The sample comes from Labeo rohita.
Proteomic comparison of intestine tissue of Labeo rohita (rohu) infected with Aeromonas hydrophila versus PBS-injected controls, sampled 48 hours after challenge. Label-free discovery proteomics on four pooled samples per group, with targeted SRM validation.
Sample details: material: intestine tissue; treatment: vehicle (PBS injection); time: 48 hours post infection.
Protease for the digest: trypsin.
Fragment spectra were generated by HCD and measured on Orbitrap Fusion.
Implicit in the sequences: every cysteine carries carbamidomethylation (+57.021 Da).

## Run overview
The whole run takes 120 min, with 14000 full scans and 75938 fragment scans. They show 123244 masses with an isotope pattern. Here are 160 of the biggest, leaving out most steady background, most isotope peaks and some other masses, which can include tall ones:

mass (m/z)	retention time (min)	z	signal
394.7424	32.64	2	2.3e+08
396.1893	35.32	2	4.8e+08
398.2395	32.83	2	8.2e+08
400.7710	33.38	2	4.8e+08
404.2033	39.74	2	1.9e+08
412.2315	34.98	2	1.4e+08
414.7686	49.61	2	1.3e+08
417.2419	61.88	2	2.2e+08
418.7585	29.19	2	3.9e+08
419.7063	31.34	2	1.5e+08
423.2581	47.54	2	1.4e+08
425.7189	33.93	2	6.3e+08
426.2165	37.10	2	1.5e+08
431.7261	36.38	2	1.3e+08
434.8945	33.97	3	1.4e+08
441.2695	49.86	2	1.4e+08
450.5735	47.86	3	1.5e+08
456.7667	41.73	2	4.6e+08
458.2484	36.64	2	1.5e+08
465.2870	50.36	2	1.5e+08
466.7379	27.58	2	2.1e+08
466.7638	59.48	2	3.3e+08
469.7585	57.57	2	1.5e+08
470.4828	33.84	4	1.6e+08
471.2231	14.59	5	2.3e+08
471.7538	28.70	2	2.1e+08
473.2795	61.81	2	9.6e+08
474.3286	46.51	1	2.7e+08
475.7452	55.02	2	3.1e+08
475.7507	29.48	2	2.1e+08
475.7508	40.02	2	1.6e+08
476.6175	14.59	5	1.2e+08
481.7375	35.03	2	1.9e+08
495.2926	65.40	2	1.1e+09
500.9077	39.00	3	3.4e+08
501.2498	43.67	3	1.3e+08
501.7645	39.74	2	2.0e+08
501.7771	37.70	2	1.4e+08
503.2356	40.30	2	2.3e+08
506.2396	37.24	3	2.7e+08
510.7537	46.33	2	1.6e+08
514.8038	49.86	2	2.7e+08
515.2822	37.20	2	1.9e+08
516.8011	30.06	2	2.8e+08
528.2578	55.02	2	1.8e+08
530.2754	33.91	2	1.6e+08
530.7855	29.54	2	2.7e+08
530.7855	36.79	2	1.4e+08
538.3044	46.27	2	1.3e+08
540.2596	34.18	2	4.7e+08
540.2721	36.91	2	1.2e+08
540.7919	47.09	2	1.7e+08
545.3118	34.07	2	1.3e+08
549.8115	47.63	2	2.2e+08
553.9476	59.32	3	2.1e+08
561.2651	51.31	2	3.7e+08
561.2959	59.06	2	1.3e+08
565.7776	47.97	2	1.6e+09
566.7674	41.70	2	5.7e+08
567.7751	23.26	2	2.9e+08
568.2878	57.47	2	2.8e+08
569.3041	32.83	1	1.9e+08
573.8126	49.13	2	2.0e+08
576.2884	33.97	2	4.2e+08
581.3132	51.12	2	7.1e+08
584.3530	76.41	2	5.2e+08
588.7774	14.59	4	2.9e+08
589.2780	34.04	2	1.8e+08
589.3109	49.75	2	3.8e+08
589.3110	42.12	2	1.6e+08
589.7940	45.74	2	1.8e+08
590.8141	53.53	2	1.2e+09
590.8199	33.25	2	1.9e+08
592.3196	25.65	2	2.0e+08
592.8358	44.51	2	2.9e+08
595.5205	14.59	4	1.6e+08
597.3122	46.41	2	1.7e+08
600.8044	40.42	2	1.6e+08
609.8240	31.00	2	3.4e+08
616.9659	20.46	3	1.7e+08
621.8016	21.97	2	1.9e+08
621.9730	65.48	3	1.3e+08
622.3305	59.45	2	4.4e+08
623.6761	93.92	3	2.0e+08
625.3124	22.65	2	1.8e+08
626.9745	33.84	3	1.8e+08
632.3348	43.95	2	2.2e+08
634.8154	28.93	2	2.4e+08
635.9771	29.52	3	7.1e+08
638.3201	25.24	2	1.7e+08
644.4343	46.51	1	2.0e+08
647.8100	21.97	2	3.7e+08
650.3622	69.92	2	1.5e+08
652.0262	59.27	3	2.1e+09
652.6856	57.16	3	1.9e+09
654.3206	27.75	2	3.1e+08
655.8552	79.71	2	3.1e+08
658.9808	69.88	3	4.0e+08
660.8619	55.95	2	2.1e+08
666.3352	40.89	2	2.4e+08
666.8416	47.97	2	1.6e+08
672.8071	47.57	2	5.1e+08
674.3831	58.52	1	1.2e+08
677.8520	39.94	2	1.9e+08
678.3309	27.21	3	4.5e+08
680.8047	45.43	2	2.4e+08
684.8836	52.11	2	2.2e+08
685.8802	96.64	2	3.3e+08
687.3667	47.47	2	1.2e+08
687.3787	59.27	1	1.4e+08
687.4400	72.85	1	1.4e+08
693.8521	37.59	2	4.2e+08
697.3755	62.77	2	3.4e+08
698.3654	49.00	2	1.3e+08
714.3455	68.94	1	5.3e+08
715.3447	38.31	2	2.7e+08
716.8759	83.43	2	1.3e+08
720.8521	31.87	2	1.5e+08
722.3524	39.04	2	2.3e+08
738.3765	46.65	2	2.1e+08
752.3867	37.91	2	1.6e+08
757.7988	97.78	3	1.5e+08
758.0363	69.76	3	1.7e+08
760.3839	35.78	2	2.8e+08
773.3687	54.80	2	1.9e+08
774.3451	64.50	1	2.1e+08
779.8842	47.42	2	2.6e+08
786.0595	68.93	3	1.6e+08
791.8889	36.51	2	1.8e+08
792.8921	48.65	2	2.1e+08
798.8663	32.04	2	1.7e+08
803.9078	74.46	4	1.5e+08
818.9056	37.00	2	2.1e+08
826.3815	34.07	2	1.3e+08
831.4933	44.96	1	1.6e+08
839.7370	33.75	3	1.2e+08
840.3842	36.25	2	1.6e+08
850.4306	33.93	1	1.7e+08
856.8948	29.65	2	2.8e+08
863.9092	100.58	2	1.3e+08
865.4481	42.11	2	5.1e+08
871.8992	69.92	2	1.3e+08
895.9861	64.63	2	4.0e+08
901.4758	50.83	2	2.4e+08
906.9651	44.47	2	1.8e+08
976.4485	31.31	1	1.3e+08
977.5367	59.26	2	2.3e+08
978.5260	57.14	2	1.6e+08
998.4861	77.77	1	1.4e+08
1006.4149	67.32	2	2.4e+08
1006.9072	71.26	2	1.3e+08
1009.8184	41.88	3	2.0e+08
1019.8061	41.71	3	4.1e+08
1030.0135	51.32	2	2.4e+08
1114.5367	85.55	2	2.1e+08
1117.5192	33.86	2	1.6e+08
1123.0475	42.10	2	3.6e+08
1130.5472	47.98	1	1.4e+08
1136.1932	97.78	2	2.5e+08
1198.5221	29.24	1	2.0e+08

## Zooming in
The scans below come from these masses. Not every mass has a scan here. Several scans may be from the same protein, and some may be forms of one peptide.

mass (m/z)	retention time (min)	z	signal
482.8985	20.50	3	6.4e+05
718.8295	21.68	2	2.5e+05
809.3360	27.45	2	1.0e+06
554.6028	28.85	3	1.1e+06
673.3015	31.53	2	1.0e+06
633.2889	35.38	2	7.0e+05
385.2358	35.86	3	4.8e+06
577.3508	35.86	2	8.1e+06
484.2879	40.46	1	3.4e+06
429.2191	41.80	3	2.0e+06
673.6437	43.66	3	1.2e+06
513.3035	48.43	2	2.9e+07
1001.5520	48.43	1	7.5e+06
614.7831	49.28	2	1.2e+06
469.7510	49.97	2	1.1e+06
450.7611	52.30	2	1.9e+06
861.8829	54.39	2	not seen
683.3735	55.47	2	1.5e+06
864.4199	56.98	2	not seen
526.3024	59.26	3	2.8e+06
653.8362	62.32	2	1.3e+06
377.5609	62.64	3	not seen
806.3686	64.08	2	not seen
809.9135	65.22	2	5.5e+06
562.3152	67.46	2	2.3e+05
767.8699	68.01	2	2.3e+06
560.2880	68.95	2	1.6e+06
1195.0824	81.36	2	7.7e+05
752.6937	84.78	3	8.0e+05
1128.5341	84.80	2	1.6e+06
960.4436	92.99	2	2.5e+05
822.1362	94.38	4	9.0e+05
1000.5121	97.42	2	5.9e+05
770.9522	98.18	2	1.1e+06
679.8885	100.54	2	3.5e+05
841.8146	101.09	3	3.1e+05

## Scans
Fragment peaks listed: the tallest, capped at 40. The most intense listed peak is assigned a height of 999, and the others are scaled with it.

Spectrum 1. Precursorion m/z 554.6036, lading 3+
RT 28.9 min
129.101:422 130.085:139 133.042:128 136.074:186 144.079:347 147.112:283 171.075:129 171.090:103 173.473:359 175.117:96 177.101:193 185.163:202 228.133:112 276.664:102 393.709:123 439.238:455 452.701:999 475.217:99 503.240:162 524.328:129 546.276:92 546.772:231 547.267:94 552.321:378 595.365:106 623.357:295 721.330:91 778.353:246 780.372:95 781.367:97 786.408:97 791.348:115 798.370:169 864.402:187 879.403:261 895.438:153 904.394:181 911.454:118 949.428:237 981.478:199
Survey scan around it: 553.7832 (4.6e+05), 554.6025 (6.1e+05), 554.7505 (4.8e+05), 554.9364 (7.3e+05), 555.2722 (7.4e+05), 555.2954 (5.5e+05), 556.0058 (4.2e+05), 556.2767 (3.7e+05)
Rank 1: RGPQLACTGSDDGTVK
Confidence: high, 90%
From: Sodium/potassium-transporting ATPase subunit beta-1-interacting protein (H4Q32_006191, A0ABQ8LTA3)
Assignments:
y1-H2O	129.101
y1-NH3	130.085
imm C(cam)	133.042
y1	147.112
b5²⁺	276.664
b4	439.238
a5	524.328
b5	552.321
a6	595.365
b6	623.357
y7	721.330
y8	778.353
y9	879.403

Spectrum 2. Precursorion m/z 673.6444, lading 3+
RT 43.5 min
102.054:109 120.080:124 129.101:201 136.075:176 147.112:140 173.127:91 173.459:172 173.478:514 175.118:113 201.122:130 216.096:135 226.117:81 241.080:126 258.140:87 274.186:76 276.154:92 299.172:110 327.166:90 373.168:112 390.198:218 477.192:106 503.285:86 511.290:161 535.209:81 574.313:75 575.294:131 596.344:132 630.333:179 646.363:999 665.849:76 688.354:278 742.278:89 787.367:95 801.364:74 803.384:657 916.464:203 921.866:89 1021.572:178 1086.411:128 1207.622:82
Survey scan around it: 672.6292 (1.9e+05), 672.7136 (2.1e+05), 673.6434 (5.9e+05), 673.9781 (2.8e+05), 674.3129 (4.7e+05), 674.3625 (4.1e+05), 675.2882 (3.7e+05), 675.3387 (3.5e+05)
Rank 1: QEEKDEETNIDNALNEK
Confidence: very high, 99%
From: Monocarboxylate transporter 1 (H4Q32_007266, A0ABQ8MFH5)
Assignments:
imm E	102.054
y1-H2O	129.101
y1	147.112
b2-NH3	241.080
y2-H2O	258.140
y2	276.154
internal NAL	299.172
y3-NH3	373.168
y3	390.198
y4	503.285
y5	574.313
y6	688.354
b6-NH3	742.278
y7	803.384
y8	916.464
b9-NH3	1086.411

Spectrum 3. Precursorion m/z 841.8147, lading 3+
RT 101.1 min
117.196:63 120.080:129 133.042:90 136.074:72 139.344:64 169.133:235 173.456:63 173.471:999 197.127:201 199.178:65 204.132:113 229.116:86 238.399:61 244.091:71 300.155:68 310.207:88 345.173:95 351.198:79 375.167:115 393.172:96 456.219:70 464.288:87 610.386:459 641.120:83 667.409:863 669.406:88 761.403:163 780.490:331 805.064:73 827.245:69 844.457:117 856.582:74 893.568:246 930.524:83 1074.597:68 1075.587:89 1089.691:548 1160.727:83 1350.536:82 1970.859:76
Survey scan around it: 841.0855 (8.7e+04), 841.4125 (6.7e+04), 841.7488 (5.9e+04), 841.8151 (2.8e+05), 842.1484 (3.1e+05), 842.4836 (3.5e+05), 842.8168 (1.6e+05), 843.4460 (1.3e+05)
Rank 1: FSSAVGLVTIVECAPVLLGPPVLGK
Confidence: high, 90%
From: Monocarboxylate transporter 1 (H4Q32_007266, A0ABQ8MFH5)
Assignments:
imm F	120.080
imm C(cam)	133.042
internal PV-CO	169.133
internal PV	197.127
y2	204.132
internal VE	229.116
internal PVL	310.207
internal SSAV	345.173
internal GPPV	351.198
b4	393.172
y6	610.386
y7	667.409
y8	780.490
y9	893.568
y11	1089.691
y12	1160.727

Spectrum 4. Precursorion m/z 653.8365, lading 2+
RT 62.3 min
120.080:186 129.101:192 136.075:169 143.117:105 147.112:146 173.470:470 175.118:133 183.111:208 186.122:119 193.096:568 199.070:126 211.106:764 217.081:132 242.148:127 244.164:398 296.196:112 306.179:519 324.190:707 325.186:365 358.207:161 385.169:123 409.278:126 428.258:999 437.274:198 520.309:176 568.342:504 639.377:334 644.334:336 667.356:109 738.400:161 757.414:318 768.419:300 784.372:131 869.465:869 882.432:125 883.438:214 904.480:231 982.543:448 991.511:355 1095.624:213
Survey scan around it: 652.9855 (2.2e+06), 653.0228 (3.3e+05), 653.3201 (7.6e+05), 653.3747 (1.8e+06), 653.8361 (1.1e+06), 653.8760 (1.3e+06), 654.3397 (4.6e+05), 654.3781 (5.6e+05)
Rank 1: ESVSFITDPGVR
Confidence: very high, 99%
From: Heat shock 70 kDa protein 12A (ROHU_001263, A0A498P302)
Assignments:
imm F	120.080
y1	175.118
b2-H2O	199.070
b2	217.081
b4-H2O	385.169
y4	428.258
y6	644.334
y7	757.414
y8	904.480
y9	991.511
Likely also present: VAPEEHPTLLTEAPLNPK, 3+, precursor 652.69. Ions: y1 147.112, y2 244.164, y3 358.207, y5 568.342, y6 639.377, y7 768.419, y8 869.465, y9 982.543

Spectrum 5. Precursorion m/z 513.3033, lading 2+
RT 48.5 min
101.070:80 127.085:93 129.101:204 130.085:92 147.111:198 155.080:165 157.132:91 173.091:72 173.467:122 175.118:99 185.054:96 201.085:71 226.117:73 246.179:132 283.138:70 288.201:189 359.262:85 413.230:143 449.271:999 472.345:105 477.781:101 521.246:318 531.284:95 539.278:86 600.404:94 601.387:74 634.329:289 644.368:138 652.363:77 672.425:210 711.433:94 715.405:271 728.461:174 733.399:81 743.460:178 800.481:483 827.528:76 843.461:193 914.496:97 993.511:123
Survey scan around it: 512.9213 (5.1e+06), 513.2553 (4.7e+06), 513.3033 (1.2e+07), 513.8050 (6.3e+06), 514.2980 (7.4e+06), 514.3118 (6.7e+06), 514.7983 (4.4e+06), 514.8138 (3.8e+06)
Rank 1: AGPGAAELIVK
Confidence: very high, 99%
From: Histone H1 (H4Q32_000860, A0ABQ8MIJ2)
Assignments:
a2	101.070
internal GP-CO	127.085
y1-H2O	129.101
y1-NH3	130.085
y1	147.111
internal GP	155.080
internal AE-CO	173.091
internal AE	201.085
b3	226.117
y2	246.179
b4	283.138
y3	359.262
y9²⁺	449.271
y4	472.345
y10²⁺	477.781
internal PGAAEL	539.278
y5	601.387
y6	672.425
y7	743.460
y8	800.481
Likely also present: LAQALQDLR, 2+, precursor 514.30. Ions: y1 175.118, y2 288.201, y4 531.284, y5 644.368, y6 715.405, y7 843.461, y8 914.496

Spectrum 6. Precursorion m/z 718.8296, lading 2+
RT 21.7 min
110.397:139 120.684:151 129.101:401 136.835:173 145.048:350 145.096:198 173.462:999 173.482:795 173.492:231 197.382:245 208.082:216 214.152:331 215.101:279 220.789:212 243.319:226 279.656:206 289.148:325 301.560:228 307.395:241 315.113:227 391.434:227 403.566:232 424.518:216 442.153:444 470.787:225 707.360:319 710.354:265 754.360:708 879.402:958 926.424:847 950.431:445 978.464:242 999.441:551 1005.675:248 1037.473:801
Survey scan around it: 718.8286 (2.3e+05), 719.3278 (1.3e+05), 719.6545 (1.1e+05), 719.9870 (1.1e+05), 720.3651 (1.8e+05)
Rank 1: VDGQSAGDATTTEGK
Confidence: high, 90%
From: Microtubule-associated 6-like protein (H4Q32_022238, A0ABQ8MA12)
Assignments:
y1-H2O	129.101
b2	215.101
y7	707.360
y9	879.402
y10	950.431
y11	1037.473

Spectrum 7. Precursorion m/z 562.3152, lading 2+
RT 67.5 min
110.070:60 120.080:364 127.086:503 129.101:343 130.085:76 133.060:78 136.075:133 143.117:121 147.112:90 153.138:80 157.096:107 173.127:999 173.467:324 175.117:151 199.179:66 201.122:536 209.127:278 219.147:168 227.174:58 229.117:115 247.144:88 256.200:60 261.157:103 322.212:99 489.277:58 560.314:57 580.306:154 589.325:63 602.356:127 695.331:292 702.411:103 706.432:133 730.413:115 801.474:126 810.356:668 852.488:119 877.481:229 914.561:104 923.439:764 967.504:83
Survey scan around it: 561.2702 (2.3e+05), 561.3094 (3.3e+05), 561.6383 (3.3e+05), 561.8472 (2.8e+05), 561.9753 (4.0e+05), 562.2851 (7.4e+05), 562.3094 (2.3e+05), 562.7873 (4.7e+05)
Rank 1: VFFQLQSVR
Confidence: very high, 99%
From: Epidermal growth factor receptor kinase substrate 8-like protein 3 (H4Q32_007309, A0ABQ8MGG2)
Assignments:
imm F	120.080
y1	175.117
a2	219.147
b2	247.144
y4	489.277
y5	602.356
y6	730.413
y7	877.481
Likely also present: SLLDDELYR, 2+, precursor 562.29. Ions: b2 201.122, y4 580.306, y5 695.331, y6 810.356, y7 923.439

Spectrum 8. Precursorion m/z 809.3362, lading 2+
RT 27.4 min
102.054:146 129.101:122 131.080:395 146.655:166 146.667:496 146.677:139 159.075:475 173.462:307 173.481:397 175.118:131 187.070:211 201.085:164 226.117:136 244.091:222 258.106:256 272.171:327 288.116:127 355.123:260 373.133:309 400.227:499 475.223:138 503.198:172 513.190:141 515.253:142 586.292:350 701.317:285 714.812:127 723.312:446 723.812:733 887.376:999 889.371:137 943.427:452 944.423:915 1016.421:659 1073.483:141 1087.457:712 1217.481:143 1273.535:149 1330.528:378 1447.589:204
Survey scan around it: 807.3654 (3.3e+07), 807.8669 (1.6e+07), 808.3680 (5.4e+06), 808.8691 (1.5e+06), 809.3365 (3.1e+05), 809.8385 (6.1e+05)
Rank 1: no peptide assigned

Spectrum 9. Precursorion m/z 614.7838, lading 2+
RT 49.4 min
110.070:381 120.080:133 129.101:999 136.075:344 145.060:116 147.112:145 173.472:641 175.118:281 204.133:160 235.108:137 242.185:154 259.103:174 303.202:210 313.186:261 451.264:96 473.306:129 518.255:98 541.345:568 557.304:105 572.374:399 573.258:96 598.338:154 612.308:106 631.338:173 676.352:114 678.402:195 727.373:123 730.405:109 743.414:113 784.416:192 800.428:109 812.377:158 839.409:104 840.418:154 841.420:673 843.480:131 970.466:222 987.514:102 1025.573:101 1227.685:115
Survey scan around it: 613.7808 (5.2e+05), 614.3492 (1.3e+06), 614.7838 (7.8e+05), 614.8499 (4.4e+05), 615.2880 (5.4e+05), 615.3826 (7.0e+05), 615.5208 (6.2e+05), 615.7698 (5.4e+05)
Rank 1: SGNEGGEFYLR
Confidence: very high, 99%
From: EGF-containing fibulin-like extracellular matrix 1 (ROHU_008396, A0A498M656)
Assignments:
imm F	120.080
imm Y	136.075
b2	145.060
y1	175.118
b3	259.103
y3	451.264
y4	598.338
y5	727.373
y7	841.420
y8	970.466

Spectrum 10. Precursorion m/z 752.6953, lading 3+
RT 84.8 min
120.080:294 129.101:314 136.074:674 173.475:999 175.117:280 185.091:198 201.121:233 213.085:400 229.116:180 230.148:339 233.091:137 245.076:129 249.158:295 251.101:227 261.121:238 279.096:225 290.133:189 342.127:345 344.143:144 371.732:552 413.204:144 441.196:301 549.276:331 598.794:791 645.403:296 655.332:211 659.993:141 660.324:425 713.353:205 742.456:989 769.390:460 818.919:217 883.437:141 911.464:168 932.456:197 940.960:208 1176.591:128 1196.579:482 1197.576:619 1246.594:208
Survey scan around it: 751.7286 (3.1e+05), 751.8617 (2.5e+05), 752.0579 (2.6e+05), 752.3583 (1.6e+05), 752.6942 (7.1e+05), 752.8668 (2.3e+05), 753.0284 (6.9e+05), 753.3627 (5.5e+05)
Rank 1: YDPDEVLDLPGMSFKPNYR
Confidence: very high, 99%
From: Carboxypeptidase (ROHU_024716, A0A498MW59)
Assignments:
imm F	120.080
imm Y	136.074
y1	175.117
a2	251.101
b2	279.096
internal PDE	342.127
internal DEV	344.143
internal PDEV	441.196
y4	549.276
y10²⁺	598.794
y11²⁺	655.332
y17³⁺	659.993
y13²⁺	769.390
y14²⁺	818.919
y15²⁺	883.437
y7	911.464
y16-NH3²⁺	932.456
y16²⁺	940.960
y10	1196.579
y10 M+1	1197.576

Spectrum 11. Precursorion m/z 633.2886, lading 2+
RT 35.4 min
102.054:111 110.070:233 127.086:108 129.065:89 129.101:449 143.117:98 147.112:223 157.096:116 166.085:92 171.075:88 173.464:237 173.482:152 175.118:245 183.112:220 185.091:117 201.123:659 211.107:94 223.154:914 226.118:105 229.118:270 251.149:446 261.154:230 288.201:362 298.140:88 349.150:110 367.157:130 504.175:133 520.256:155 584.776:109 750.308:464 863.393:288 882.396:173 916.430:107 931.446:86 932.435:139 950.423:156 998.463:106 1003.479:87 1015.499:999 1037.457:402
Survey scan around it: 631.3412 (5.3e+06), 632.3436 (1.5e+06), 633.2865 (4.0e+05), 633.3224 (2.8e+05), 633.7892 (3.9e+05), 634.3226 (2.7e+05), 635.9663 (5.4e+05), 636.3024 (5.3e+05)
Rank 1: EVSSIDDCVNK
Confidence: very high, 99%
From: Epidermal growth factor receptor kinase substrate 8-like protein 3 (H4Q32_007309, A0ABQ8MGG2)
Assignments:
a1	102.054
y1-H2O	129.101
y1	147.112
a2	201.123
b2-H2O	211.107
b2	229.118
y2	261.154
b3-H2O	298.140
internal IDDC	504.175
y4	520.256
y6	750.308
y7	863.393
y8	950.423
y9	1037.457

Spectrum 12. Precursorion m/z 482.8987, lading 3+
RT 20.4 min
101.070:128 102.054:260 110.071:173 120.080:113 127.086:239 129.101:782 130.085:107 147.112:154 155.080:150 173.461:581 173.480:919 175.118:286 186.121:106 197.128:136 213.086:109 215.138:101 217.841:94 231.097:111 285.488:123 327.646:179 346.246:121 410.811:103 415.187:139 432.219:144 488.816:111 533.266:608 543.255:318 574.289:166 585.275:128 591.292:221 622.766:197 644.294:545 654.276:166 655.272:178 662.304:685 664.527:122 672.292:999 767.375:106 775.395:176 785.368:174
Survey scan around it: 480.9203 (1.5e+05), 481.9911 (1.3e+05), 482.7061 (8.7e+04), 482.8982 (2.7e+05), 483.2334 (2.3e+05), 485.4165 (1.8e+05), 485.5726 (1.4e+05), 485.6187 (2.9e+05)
Rank 1: QREEEIETQER
Confidence: very high, 98%
From: DnaJ homolog subfamily C member 8 (ROHU_027987, A0A498M409)
Assignments:
a1	101.070
imm E	102.054
y1	175.118
internal ET-H2O	213.086
internal ET	231.097
b5-H2O²⁺	327.646
y3-NH3	415.187
y3	432.219
y4	533.266
b4	543.255
y5-H2O	644.294
b5-H2O	654.276
b5-NH3	655.272
y5	662.304
b5	672.292
b6-H2O	767.375
y6	775.395
b6	785.368

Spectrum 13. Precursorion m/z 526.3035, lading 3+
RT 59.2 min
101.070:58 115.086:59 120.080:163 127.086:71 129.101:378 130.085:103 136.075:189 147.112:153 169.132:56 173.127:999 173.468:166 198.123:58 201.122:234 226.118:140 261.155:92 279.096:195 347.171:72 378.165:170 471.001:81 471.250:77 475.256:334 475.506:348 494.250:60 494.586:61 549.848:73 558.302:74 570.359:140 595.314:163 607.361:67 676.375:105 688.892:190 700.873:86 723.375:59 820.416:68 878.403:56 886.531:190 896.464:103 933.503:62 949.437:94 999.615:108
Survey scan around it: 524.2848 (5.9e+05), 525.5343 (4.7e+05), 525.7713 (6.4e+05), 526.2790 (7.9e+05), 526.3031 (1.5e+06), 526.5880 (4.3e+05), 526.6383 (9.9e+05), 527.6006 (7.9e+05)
Rank 1: TVYDVLSTKPVLNK
Confidence: very high, 99%
From: Acid ceramidase (ROHU_017584, A0A498NFT1)
Assignments:
y1-H2O	129.101
y1-NH3	130.085
imm Y	136.075
y1	147.112
a2	173.127
b2	201.122
y2	261.155
internal YD	279.096
internal VYD	378.165
y10²⁺	549.848
y5	570.359
y11²⁺	607.361
y12²⁺	688.892
y8	886.531
y9	999.615

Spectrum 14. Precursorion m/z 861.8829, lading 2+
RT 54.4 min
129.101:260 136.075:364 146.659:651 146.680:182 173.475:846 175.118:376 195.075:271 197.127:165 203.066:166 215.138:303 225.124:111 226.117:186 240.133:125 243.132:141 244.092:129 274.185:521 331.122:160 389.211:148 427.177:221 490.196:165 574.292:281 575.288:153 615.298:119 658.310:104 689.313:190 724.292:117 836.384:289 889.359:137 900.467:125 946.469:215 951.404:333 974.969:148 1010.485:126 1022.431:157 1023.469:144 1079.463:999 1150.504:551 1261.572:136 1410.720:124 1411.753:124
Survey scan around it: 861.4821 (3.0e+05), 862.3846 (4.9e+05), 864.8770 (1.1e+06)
Rank 1: ELSDQAGADFDNADVR
Confidence: very high, 99%
From: Heat shock 70 kDa protein 12A (ROHU_001263, A0A498P302)
Assignments:
y1	175.118
internal SD	203.066
a2	215.138
b2-H2O	225.124
b2	243.132
internal DQ	244.092
y2	274.185
internal SDQ	331.122
y3	389.211
b4-H2O	427.177
y5	574.292
y6	689.313
y7	836.384
y8	951.404
y10	1079.463
y11	1150.504

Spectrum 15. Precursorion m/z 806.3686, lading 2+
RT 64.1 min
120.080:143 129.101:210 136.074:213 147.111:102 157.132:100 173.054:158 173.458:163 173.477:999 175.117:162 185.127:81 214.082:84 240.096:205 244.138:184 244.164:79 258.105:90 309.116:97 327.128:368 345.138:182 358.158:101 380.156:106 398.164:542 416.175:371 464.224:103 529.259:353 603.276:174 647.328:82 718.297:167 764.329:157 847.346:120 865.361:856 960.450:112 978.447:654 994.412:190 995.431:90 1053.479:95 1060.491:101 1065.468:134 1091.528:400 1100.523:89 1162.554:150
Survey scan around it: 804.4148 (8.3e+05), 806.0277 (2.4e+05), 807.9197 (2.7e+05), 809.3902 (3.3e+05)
Rank 1: unassigned

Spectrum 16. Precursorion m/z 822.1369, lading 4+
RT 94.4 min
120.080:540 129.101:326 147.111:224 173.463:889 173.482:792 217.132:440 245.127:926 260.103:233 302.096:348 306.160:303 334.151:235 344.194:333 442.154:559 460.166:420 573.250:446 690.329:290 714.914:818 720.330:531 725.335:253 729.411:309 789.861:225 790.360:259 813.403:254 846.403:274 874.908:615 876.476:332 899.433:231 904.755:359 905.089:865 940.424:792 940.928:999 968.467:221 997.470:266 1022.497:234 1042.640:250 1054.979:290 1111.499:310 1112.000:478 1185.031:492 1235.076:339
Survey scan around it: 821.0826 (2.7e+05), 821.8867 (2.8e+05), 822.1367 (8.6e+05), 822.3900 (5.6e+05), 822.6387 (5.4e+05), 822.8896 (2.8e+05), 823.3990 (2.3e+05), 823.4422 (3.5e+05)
Rank 1: DGESALPFVFNDIMGLEAGESHGAHQEDIAK with an M+1 precursor
Confidence: high, 90%
From: Interferon-induced 44-like protein (ROHU_012419, A0A498LD04)
Assignments:
imm F	120.080
y1-H2O	129.101
y1	147.111
b3	302.096
internal PFV	344.194
b5-H2O	442.154
b5	460.166
b6	573.250
internal PFVFND	720.330
y14²⁺	725.335
y15²⁺	789.861
y22³⁺	790.360
y16²⁺	846.403
y17²⁺	874.908
y25³⁺	904.755
y25³⁺ M+1	905.089
y18²⁺	940.424
y18²⁺ M+1	940.928
y9	968.467
y21²⁺	1111.499
y21²⁺ M+1	1112.000
y22²⁺	1185.031

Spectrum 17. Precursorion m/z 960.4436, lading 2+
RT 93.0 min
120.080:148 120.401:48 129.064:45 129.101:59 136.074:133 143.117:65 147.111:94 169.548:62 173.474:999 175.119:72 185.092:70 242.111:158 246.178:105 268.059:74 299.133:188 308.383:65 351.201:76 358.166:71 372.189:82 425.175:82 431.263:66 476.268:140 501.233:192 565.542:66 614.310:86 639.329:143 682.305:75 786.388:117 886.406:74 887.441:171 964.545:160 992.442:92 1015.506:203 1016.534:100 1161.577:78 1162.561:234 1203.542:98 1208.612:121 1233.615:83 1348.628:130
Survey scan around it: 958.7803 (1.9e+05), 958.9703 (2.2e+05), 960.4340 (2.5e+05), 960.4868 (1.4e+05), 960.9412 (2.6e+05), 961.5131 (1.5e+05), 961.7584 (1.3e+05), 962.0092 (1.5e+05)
Rank 1: [+42.0106]-AAGGSGEDAFQTFYTEVK
Confidence: high, 90%
From: DnaJ homolog subfamily C member 8 (ROHU_027987, A0A498M409)
Assignments:
imm F	120.080
internal AG	129.064
y1-H2O	129.101
imm Y	136.074
y1	147.111
b2	185.092
b3	242.111
y2	246.178
b4	299.133
b6-H2O	425.175
y4	476.268
y5	639.329
y6	786.388
y7	887.441
y8	1015.506
y9	1162.561
y10	1233.615
y11	1348.628

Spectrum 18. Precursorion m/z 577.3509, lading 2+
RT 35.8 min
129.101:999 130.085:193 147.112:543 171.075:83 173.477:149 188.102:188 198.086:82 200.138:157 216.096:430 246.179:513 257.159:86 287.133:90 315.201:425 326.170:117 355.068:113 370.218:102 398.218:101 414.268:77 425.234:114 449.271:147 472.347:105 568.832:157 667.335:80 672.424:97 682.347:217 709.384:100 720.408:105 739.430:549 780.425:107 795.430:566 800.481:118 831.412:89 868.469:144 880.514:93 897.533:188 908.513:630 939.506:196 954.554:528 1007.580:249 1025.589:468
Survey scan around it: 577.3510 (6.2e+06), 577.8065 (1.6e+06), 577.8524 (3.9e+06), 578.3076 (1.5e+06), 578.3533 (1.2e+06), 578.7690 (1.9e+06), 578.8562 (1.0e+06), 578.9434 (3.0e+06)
Against scan 5, the neutral mass is about 128.10 Da heavier. Recurring here: that scan's y1, y2, y4, y6, y8 and y9²⁺.
Rank 1: KAGPGAAELIVK
Confidence: high, 95%
Alternative assignments: KAGPGVGDLIVK, very low, 5%
Another sequence also explains some of the peaks.
From: Histone H1 (H4Q32_000860, A0ABQ8MIJ2)
Assignments for the leading candidate:
y1-H2O	129.101
y1-NH3	130.085
y1	147.112
b2	200.138
y2	246.179
b3	257.159
b9²⁺	398.218
y9²⁺	449.271
y4	472.347
prec-NH3²⁺	568.832
y6	672.424
b8	682.347
b9	795.430
y8	800.481
y9-NH3	880.514
y9	897.533
b10	908.513
y10	954.554
b11	1007.580
y11	1025.589

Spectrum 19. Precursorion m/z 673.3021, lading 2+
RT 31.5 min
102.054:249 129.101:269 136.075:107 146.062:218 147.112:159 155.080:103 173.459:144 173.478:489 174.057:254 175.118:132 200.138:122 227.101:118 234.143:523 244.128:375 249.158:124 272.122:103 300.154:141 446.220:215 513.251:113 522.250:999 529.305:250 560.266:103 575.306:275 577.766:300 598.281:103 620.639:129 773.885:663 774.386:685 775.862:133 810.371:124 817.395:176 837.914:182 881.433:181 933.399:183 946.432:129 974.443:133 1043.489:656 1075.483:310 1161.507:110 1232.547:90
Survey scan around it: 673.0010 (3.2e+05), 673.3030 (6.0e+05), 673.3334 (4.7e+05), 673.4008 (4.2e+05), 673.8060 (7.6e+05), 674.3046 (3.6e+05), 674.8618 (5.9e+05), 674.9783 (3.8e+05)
Rank 1: [+42.0106]-MEPEEKNPDSK
Confidence: very high, 99%
From: Choline transporter-like protein 2 (ROHU_015606, A0A498NP49)
Assignments:
imm E	102.054
y1-H2O	129.101
a1	146.062
y1	147.112
b1	174.057
internal EP	227.101
y2	234.143
y5-NH3²⁺	272.122
y4	446.220
y9-H2O²⁺	513.251
y9²⁺	522.250
y5	560.266
y10-H2O²⁺	577.766
internal PEEKN	598.281
y7	817.395
y8	946.432
y9	1043.489

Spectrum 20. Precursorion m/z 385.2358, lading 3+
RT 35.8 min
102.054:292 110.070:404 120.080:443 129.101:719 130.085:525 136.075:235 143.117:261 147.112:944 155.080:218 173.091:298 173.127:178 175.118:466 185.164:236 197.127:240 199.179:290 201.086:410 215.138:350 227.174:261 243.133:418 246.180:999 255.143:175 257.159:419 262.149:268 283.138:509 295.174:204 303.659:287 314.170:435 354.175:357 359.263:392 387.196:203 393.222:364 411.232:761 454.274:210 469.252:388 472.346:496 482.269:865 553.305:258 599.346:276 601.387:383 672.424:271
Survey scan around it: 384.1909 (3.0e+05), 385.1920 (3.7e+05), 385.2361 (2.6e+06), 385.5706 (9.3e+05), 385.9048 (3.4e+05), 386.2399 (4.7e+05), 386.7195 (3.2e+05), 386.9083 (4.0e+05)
Same neutral mass as scan 18, in a different charge state and at about the same time. Recurring here: that scan's b3, y1, y2, y4 and y6.
Rank 1: KAGPGAAELIVK
Confidence: very high, 99%
From: Histone H1 (H4Q32_000860, A0ABQ8MIJ2)
Assignments:
imm E	102.054
b3-H2O²⁺	120.080
y1-H2O	129.101
y1-NH3	130.085
y1	147.112
internal GP	155.080
internal AE-CO	173.091
internal LI-CO	199.179
internal AE	201.086
internal EL-CO	215.138
internal LI	227.174
internal EL	243.133
y2	246.180
b3	257.159
internal AGPG	283.138
internal AEL	314.170
y3	359.263
b5-H2O	393.222
b5	411.232
a6	454.274
y4	472.346
b6	482.269
b7	553.305
y5	601.387
y6	672.424

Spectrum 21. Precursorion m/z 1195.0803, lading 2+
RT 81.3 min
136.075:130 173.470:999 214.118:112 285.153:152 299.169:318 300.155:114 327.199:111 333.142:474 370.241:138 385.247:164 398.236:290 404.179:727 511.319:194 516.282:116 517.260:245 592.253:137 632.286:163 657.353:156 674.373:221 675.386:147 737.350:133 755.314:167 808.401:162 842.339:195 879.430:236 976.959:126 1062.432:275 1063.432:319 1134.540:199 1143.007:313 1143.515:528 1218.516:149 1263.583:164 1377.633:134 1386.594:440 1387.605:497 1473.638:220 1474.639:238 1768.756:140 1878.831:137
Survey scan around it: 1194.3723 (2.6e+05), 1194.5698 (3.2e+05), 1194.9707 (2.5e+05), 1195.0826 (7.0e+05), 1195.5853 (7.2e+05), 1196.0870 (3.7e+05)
Rank 1: IANVLYLESPAGVGYSYSDDQK
Confidence: high, 90%
From: Carboxypeptidase (ROHU_024716, A0A498MW59)
Assignments:
imm Y	136.075
internal GVG	214.118
internal ANV	285.153
b3	299.169
internal NVL	327.199
a4	370.241
b4	398.236
b5	511.319
y5	592.253
b6-NH3	657.353
y6	755.314
y7	842.339
y9	1062.432
y9 M+1	1063.432
y11	1218.516
y13	1386.594
y13 M+1	1387.605
y14	1473.638
y14 M+1	1474.639
y17	1878.831

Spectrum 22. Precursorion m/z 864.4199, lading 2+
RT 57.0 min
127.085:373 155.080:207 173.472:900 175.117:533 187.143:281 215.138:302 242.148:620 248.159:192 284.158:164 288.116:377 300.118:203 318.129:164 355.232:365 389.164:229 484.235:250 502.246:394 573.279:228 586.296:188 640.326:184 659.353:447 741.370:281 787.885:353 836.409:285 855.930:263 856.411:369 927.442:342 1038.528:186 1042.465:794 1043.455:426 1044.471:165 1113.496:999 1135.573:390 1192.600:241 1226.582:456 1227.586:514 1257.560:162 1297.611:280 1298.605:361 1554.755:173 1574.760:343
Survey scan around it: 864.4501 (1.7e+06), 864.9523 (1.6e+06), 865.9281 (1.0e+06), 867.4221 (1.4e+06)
Rank 1: ITSEALADADTGTSFTK
Confidence: very high, 99%
From: Interferon-induced 44-like protein (ROHU_012419, A0A498LD04)
Assignments:
a2	187.143
b2	215.138
y2	248.159
b3-H2O	284.158
internal SEA	288.116
internal TSE-H2O	300.118
internal TSE	318.129
internal TSEA	389.164
b5-H2O	484.235
b5	502.246
y6	640.326
y7	741.370
y8	856.411
y9	927.442
y10	1042.465
y11	1113.496
y12	1226.582
y12 M+1	1227.586
y13	1297.611
y13 M+1	1298.605

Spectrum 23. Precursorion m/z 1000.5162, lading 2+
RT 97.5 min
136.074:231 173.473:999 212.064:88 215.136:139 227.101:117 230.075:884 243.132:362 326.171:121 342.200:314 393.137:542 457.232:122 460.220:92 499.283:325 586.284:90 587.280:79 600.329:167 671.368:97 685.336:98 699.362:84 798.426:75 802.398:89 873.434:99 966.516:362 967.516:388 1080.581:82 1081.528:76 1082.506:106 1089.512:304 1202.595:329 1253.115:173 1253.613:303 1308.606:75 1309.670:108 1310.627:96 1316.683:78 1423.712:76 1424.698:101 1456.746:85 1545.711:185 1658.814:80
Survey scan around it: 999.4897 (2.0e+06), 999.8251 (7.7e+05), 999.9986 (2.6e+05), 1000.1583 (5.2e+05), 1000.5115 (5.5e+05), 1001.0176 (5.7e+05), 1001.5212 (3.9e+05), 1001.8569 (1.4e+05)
Rank 1: ELVIDDIITDAMATPSPAK
Confidence: very high, 99%
From: Heat shock 70 kDa protein 12A (ROHU_001263, A0A498P302)
Assignments:
a2	215.136
b2	243.132
b3	342.200
y5	499.283
y6	600.329
y7	671.368
b6	685.336
b7	798.426
y8	802.398
y9	873.434
y11	1089.512
y12	1202.595
y15	1545.711
y16	1658.814

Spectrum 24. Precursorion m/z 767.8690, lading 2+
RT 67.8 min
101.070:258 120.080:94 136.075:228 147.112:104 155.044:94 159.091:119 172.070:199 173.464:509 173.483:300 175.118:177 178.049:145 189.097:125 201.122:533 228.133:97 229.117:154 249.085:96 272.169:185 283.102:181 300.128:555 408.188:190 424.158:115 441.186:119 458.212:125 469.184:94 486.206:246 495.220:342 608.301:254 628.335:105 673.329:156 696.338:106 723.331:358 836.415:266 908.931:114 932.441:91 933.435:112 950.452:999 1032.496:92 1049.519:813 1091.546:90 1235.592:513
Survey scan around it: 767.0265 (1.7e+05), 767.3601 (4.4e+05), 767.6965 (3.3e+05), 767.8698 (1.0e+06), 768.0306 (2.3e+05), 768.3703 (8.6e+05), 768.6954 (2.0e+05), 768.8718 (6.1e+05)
Rank 1: GNQWVNLDLSCTK
Confidence: very high, 99%
From: Membrane cofactor protein (H4Q32_015710, A0ABQ8LG83)
Assignments:
imm Q	101.070
y1	147.112
b2-NH3	155.044
imm W	159.091
b2	172.070
internal LS	201.122
internal NL	228.133
internal LD	229.117
b3-NH3	283.102
b3	300.128
y3	408.188
a4	458.212
b4-NH3	469.184
b4	486.206
y4	495.220
y5	608.301
y11-H2O²⁺	673.329
y6	723.331
y7	836.415
y8-H2O	932.441
y8-NH3	933.435
y8	950.452
y9-NH3	1032.496
y9	1049.519
y10	1235.592

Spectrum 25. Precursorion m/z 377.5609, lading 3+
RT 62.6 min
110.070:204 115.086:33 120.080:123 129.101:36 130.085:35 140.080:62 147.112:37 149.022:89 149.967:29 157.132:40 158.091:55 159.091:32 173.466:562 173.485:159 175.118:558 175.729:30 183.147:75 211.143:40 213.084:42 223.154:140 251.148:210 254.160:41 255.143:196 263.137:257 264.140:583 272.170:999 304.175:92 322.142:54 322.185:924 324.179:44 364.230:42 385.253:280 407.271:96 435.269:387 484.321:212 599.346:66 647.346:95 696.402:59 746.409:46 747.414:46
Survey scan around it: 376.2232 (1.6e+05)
Rank 1: ALHIPDVLPR
Confidence: very high, 99%
From: Carboxypeptidase (ROHU_024716, A0A498MW59)
Assignments:
imm H	110.070
a2	157.132
y1-NH3	158.091
y1	175.118
internal IP-CO	183.147
internal IP	211.143
internal PD	213.084
internal LH-CO	223.154
internal LH	251.148
y2-H2O	254.160
y2-NH3	255.143
y2	272.170
b3-H2O	304.175
b3	322.185
b6²⁺	324.179
internal LHI	364.230
y3	385.253
a4	407.271
b4	435.269
y4	484.321
y5	599.346
b6	647.346
y6	696.402
b7	746.409

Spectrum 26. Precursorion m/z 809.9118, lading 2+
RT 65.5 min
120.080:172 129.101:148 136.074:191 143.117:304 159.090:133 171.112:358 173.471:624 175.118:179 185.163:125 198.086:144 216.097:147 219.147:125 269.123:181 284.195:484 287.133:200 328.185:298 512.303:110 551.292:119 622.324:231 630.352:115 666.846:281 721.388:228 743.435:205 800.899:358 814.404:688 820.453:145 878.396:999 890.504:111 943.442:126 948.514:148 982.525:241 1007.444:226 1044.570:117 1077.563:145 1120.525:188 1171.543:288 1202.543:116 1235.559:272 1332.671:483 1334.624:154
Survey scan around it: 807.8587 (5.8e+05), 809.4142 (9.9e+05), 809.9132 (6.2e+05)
Rank 1: QSAPSAEQVVATFQR
Confidence: very high, 99%
From: Beta-1,4-glucuronyltransferase 1 (ROHU_007506, A0A498MPM1)
Assignments:
imm F	120.080
y1	175.118
b2-H2O	198.086
b2	216.097
b3-H2O	269.123
b3	287.133
y4	551.292
y5	622.324
y12²⁺	666.846
y6	721.388
prec-H2O²⁺	800.899
y7	820.453
y8	948.514
y9	1077.563
y12	1332.671
Likely also present: AVLVDLEPGTM[+15.9949]DSVR, 2+, precursor 809.41. Ions: b2 171.112, b3 284.195, y8 878.396, y9 1007.444, y10 1120.525, y12 1334.624

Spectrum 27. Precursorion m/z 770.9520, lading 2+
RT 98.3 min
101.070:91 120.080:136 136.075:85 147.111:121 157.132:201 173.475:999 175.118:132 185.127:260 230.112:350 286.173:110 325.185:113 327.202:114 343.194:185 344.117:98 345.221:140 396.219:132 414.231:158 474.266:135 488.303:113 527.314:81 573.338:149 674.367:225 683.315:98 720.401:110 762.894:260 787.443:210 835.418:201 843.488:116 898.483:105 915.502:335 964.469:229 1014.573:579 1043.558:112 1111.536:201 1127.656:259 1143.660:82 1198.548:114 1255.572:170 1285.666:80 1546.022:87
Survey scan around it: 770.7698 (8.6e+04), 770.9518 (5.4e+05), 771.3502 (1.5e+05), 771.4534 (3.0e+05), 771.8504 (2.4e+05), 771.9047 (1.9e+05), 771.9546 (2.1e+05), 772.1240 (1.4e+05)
Rank 1: ALTQIVQIADDLLK
Confidence: very high, 99%
From: Interferon-induced 44-like protein (ROHU_012419, A0A498LD04)
Assignments:
imm Q	101.070
y1	147.111
a2	157.132
b2	185.127
b3	286.173
internal LTQ-H2O	325.185
internal LTQ	343.194
b4-H2O	396.219
b4	414.231
y4	488.303
b5	527.314
y6	674.367
y7	787.443
y8-NH3	898.483
y8	915.502
y9	1014.573
y10	1127.656

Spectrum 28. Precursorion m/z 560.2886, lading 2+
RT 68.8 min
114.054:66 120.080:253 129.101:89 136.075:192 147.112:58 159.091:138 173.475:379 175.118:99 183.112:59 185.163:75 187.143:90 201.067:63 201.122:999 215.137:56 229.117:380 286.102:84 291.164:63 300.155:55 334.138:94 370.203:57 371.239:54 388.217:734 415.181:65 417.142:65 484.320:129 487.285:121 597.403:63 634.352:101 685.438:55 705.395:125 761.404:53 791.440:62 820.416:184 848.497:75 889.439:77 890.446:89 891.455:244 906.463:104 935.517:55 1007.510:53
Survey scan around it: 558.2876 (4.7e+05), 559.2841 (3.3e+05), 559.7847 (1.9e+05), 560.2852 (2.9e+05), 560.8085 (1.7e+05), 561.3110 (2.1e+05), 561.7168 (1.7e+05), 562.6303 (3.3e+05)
Rank 1: DLADAFVPSGK
Confidence: very high, 99%
From: Acid ceramidase (ROHU_017584, A0A498NFT1)
Assignments:
imm F	120.080
y1-H2O	129.101
y1	147.112
a2	201.122
b2	229.117
y3	291.164
b3	300.155
internal DAF	334.138
y4-H2O	370.203
y4	388.217
b4	415.181
y5	487.285
y6	634.352
y7	705.395
y8	820.416
y9	891.455

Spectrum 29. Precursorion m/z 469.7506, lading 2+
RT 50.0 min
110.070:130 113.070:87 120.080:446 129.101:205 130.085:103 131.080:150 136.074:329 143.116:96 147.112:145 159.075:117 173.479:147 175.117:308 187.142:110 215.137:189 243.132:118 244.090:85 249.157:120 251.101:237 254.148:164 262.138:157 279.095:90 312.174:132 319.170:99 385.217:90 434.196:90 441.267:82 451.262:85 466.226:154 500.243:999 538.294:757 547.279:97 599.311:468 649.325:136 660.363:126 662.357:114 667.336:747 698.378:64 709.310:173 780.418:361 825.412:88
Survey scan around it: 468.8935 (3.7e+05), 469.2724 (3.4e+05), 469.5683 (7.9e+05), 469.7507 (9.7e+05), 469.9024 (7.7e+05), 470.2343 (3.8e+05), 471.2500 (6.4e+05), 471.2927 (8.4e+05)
Rank 1: GTLESYIR
Confidence: high, 95%
From: Acid ceramidase (ROHU_017584, A0A498NFT1)
Assignments:
a2	131.080
imm Y	136.074
b2	159.075
y1	175.117
b3-H2O	254.148
y3	451.262
y4	538.294
y5-H2O	649.325
y5	667.336
y6	780.418
Likely also present: DYLIDGSR, 2+, precursor 469.73. Ions: b2 279.095, y3 319.170, y4 434.196, y5 547.279, y6 660.363

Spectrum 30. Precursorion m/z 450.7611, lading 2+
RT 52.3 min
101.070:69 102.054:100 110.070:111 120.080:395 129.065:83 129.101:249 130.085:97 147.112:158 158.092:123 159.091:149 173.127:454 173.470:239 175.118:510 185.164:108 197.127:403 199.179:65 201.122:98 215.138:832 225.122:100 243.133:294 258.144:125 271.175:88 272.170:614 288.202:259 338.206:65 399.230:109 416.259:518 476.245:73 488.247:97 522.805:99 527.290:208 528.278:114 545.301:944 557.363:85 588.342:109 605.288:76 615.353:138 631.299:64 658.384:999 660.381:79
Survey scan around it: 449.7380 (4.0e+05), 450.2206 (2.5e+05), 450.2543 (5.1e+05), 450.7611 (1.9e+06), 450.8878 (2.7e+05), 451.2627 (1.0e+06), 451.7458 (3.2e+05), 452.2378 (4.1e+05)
Rank 1: ELLELQR
Confidence: moderate, 80%
Alternative assignments: ELLEQLR, very low, 10%; ELLEIQR, very low, 5%
From: Centromere F-like isoform X1 (ROHU_036309, A0A498N559)
Assignments for the leading candidate:
imm Q	101.070
a1	102.054
y1-NH3	158.092
y1	175.118
a2	215.138
b2-H2O	225.122
b2	243.133
b3-H2O	338.206
y3-NH3	399.230
y3	416.259
y4-H2O	527.290
y4-NH3	528.278
y4	545.301
y5	658.384

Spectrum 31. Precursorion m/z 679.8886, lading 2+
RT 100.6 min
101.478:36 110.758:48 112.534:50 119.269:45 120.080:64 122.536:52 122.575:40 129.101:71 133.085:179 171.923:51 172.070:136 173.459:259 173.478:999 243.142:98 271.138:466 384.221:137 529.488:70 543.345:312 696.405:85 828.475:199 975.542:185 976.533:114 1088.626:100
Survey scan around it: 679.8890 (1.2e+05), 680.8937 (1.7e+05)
Rank 1: [+43.0058]-GAVLFGLDPSVIK
Confidence: low, 40%
Alternative assignments: something unlisted, low, 60%
From: Heat shock 70 kDa protein 12A (ROHU_001263, A0A498P302), if the peptide is right
Assignments:
imm F	120.080
y1-H2O	129.101
b2	172.070
a3	243.142
b3	271.138
b4	384.221
y5	543.345
y8	828.475
y9	975.542
y10	1088.626

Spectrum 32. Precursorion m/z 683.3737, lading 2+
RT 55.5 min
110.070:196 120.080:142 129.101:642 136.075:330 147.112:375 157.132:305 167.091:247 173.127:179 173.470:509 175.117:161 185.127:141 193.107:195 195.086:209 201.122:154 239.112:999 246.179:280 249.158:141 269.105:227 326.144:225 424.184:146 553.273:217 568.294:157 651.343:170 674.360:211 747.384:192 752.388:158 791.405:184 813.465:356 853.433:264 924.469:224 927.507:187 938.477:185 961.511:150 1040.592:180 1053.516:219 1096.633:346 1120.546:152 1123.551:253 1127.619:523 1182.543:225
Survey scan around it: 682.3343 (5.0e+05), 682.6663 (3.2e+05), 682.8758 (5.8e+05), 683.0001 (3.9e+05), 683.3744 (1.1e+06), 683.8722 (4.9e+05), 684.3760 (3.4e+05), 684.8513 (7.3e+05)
Rank 1: THSLNPLELDVK
Confidence: very high, 99%
From: Acid ceramidase (ROHU_017584, A0A498NFT1)
Assignments:
imm H	110.070
y1-H2O	129.101
y1	147.112
b2	239.112
y2	246.179
b3	326.144
b5	553.273
internal PLELD	568.294
prec-H2O²⁺	674.360
y7	813.465
y8	927.507
y9	1040.592
b10	1120.546
y10	1127.619
Likely also present: ALEEATTYALER, 2+, precursor 683.85. Ions: y1 175.117, b2 185.127, y5 651.343, y6 752.388, y7 853.433, y8 924.469, y9 1053.516

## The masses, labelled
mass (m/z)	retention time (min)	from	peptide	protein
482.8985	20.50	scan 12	QREEEIETQER	DnaJ homolog subfamily C member 8 (A0A498M409)
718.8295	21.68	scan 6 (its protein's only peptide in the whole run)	VDGQSAGDATTTEGK	Microtubule-associated 6-like protein (A0ABQ8MA12) (rests on one peptide)
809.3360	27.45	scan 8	not assigned	-
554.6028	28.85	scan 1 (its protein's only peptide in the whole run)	RGPQLACTGSDDGTVK	Sodium/potassium-transporting ATPase subunit beta-1-interacting protein (A0ABQ8LTA3) (rests on one peptide)
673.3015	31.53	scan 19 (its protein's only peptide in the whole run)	[+42.0106]-MEPEEKNPDSK	Choline transporter-like protein 2 (A0A498NP49) (rests on one peptide)
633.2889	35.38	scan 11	EVSSIDDCVNK	Epidermal growth factor receptor kinase substrate 8-like protein 3 (A0ABQ8MGG2)
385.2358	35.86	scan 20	KAGPGAAELIVK	Histone H1 (A0ABQ8MIJ2)
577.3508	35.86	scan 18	KAGPGAAELIVK	Histone H1 (A0ABQ8MIJ2)
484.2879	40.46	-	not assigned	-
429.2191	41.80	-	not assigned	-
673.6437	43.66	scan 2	QEEKDEETNIDNALNEK	Monocarboxylate transporter 1 (A0ABQ8MFH5)
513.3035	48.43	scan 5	AGPGAAELIVK	Histone H1 (A0ABQ8MIJ2)
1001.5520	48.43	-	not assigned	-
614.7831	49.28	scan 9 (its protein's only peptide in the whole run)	SGNEGGEFYLR	EGF-containing fibulin-like extracellular matrix 1 (A0A498M656) (rests on one peptide)
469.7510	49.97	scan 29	GTLESYIR	Acid ceramidase (A0A498NFT1)
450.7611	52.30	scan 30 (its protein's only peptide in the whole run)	ELLELQR (I or L uncertain)	Centromere F-like isoform X1 (A0A498N559) (rests on one peptide)
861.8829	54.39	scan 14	ELSDQAGADFDNADVR	Heat shock 70 kDa protein 12A (A0A498P302)
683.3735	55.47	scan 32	THSLNPLELDVK	Acid ceramidase (A0A498NFT1)
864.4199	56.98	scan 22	ITSEALADADTGTSFTK	Interferon-induced 44-like protein (A0A498LD04)
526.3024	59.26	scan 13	TVYDVLSTKPVLNK	Acid ceramidase (A0A498NFT1)
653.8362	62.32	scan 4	ESVSFITDPGVR	Heat shock 70 kDa protein 12A (A0A498P302)
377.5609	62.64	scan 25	ALHIPDVLPR	Carboxypeptidase (A0A498MW59)
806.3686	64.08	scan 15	not assigned	-
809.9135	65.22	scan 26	QSAPSAEQVVATFQR	Beta-1,4-glucuronyltransferase 1 (A0A498MPM1)
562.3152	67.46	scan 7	VFFQLQSVR	Epidermal growth factor receptor kinase substrate 8-like protein 3 (A0ABQ8MGG2)
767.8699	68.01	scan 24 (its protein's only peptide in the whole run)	GNQWVNLDLSCTK	Membrane cofactor protein (A0ABQ8LG83) (rests on one peptide)
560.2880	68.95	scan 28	DLADAFVPSGK	Acid ceramidase (A0A498NFT1)
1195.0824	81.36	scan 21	IANVLYLESPAGVGYSYSDDQK	Carboxypeptidase (A0A498MW59)
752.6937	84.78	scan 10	YDPDEVLDLPGMSFKPNYR	Carboxypeptidase (A0A498MW59)
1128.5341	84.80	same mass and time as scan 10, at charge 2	YDPDEVLDLPGMSFKPNYR	Carboxypeptidase (A0A498MW59)
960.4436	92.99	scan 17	[+42.0106]-AAGGSGEDAFQTFYTEVK	DnaJ homolog subfamily C member 8 (A0A498M409)
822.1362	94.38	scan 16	DGESALPFVFNDIMGLEAGESHGAHQEDIAK with an M+1 precursor	Interferon-induced 44-like protein (A0A498LD04)
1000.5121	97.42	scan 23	ELVIDDIITDAMATPSPAK	Heat shock 70 kDa protein 12A (A0A498P302)
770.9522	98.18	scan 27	ALTQIVQIADDLLK	Interferon-induced 44-like protein (A0A498LD04)
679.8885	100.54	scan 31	[+43.0058]-GAVLFGLDPSVIK (only a guess)	Heat shock 70 kDa protein 12A (A0A498P302), if the peptide is right
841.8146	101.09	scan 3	FSSAVGLVTIVECAPVLLGPPVLGK	Monocarboxylate transporter 1 (A0ABQ8MFH5)

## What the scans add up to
- Scans 2 and 3: 2 peptides of Monocarboxylate transporter 1 (H4Q32_007266, A0ABQ8MFH5). These scans cover residues 363-387 and 437-453 of its 464 residues.
- Scans 4, 14 and 23: 3 peptides of Heat shock 70 kDa protein 12A (ROHU_001263, A0A498P302). These scans cover residues 5-23, 180-195 and 576-587 of its 641 residues. Scan 31 may belong here too.
- Scans 5, 18 and 20: 2 peptides of Histone H1 (H4Q32_000860, A0ABQ8MIJ2). These scans cover residues 26-37 of its 206 residues.
- Scans 7 and 11: 2 peptides of Epidermal growth factor receptor kinase substrate 8-like protein 3 (H4Q32_007309, A0ABQ8MGG2). These scans cover residues 66-76 and 588-596 of its 622 residues.
- Scans 10, 21 and 25: 3 peptides of Carboxypeptidase (ROHU_024716, A0A498MW59). These scans cover residues 22-40, 112-133 and 483-492 of its 608 residues.
- Scans 12 and 17: 2 peptides of DnaJ homolog subfamily C member 8 (ROHU_027987, A0A498M409). These scans cover residues 2-19 and 182-192 of its 244 residues.
- Scans 13, 28, 29 and 32: 4 peptides of Acid ceramidase (ROHU_017584, A0A498NFT1). These scans cover residues 68-78, 285-296, 339-352 and 365-372 of its 381 residues.
- Scans 16, 22 and 27: 3 peptides of Interferon-induced 44-like protein (ROHU_012419, A0A498LD04). These scans cover residues 101-117, 126-156 and 294-307 of its 326 residues.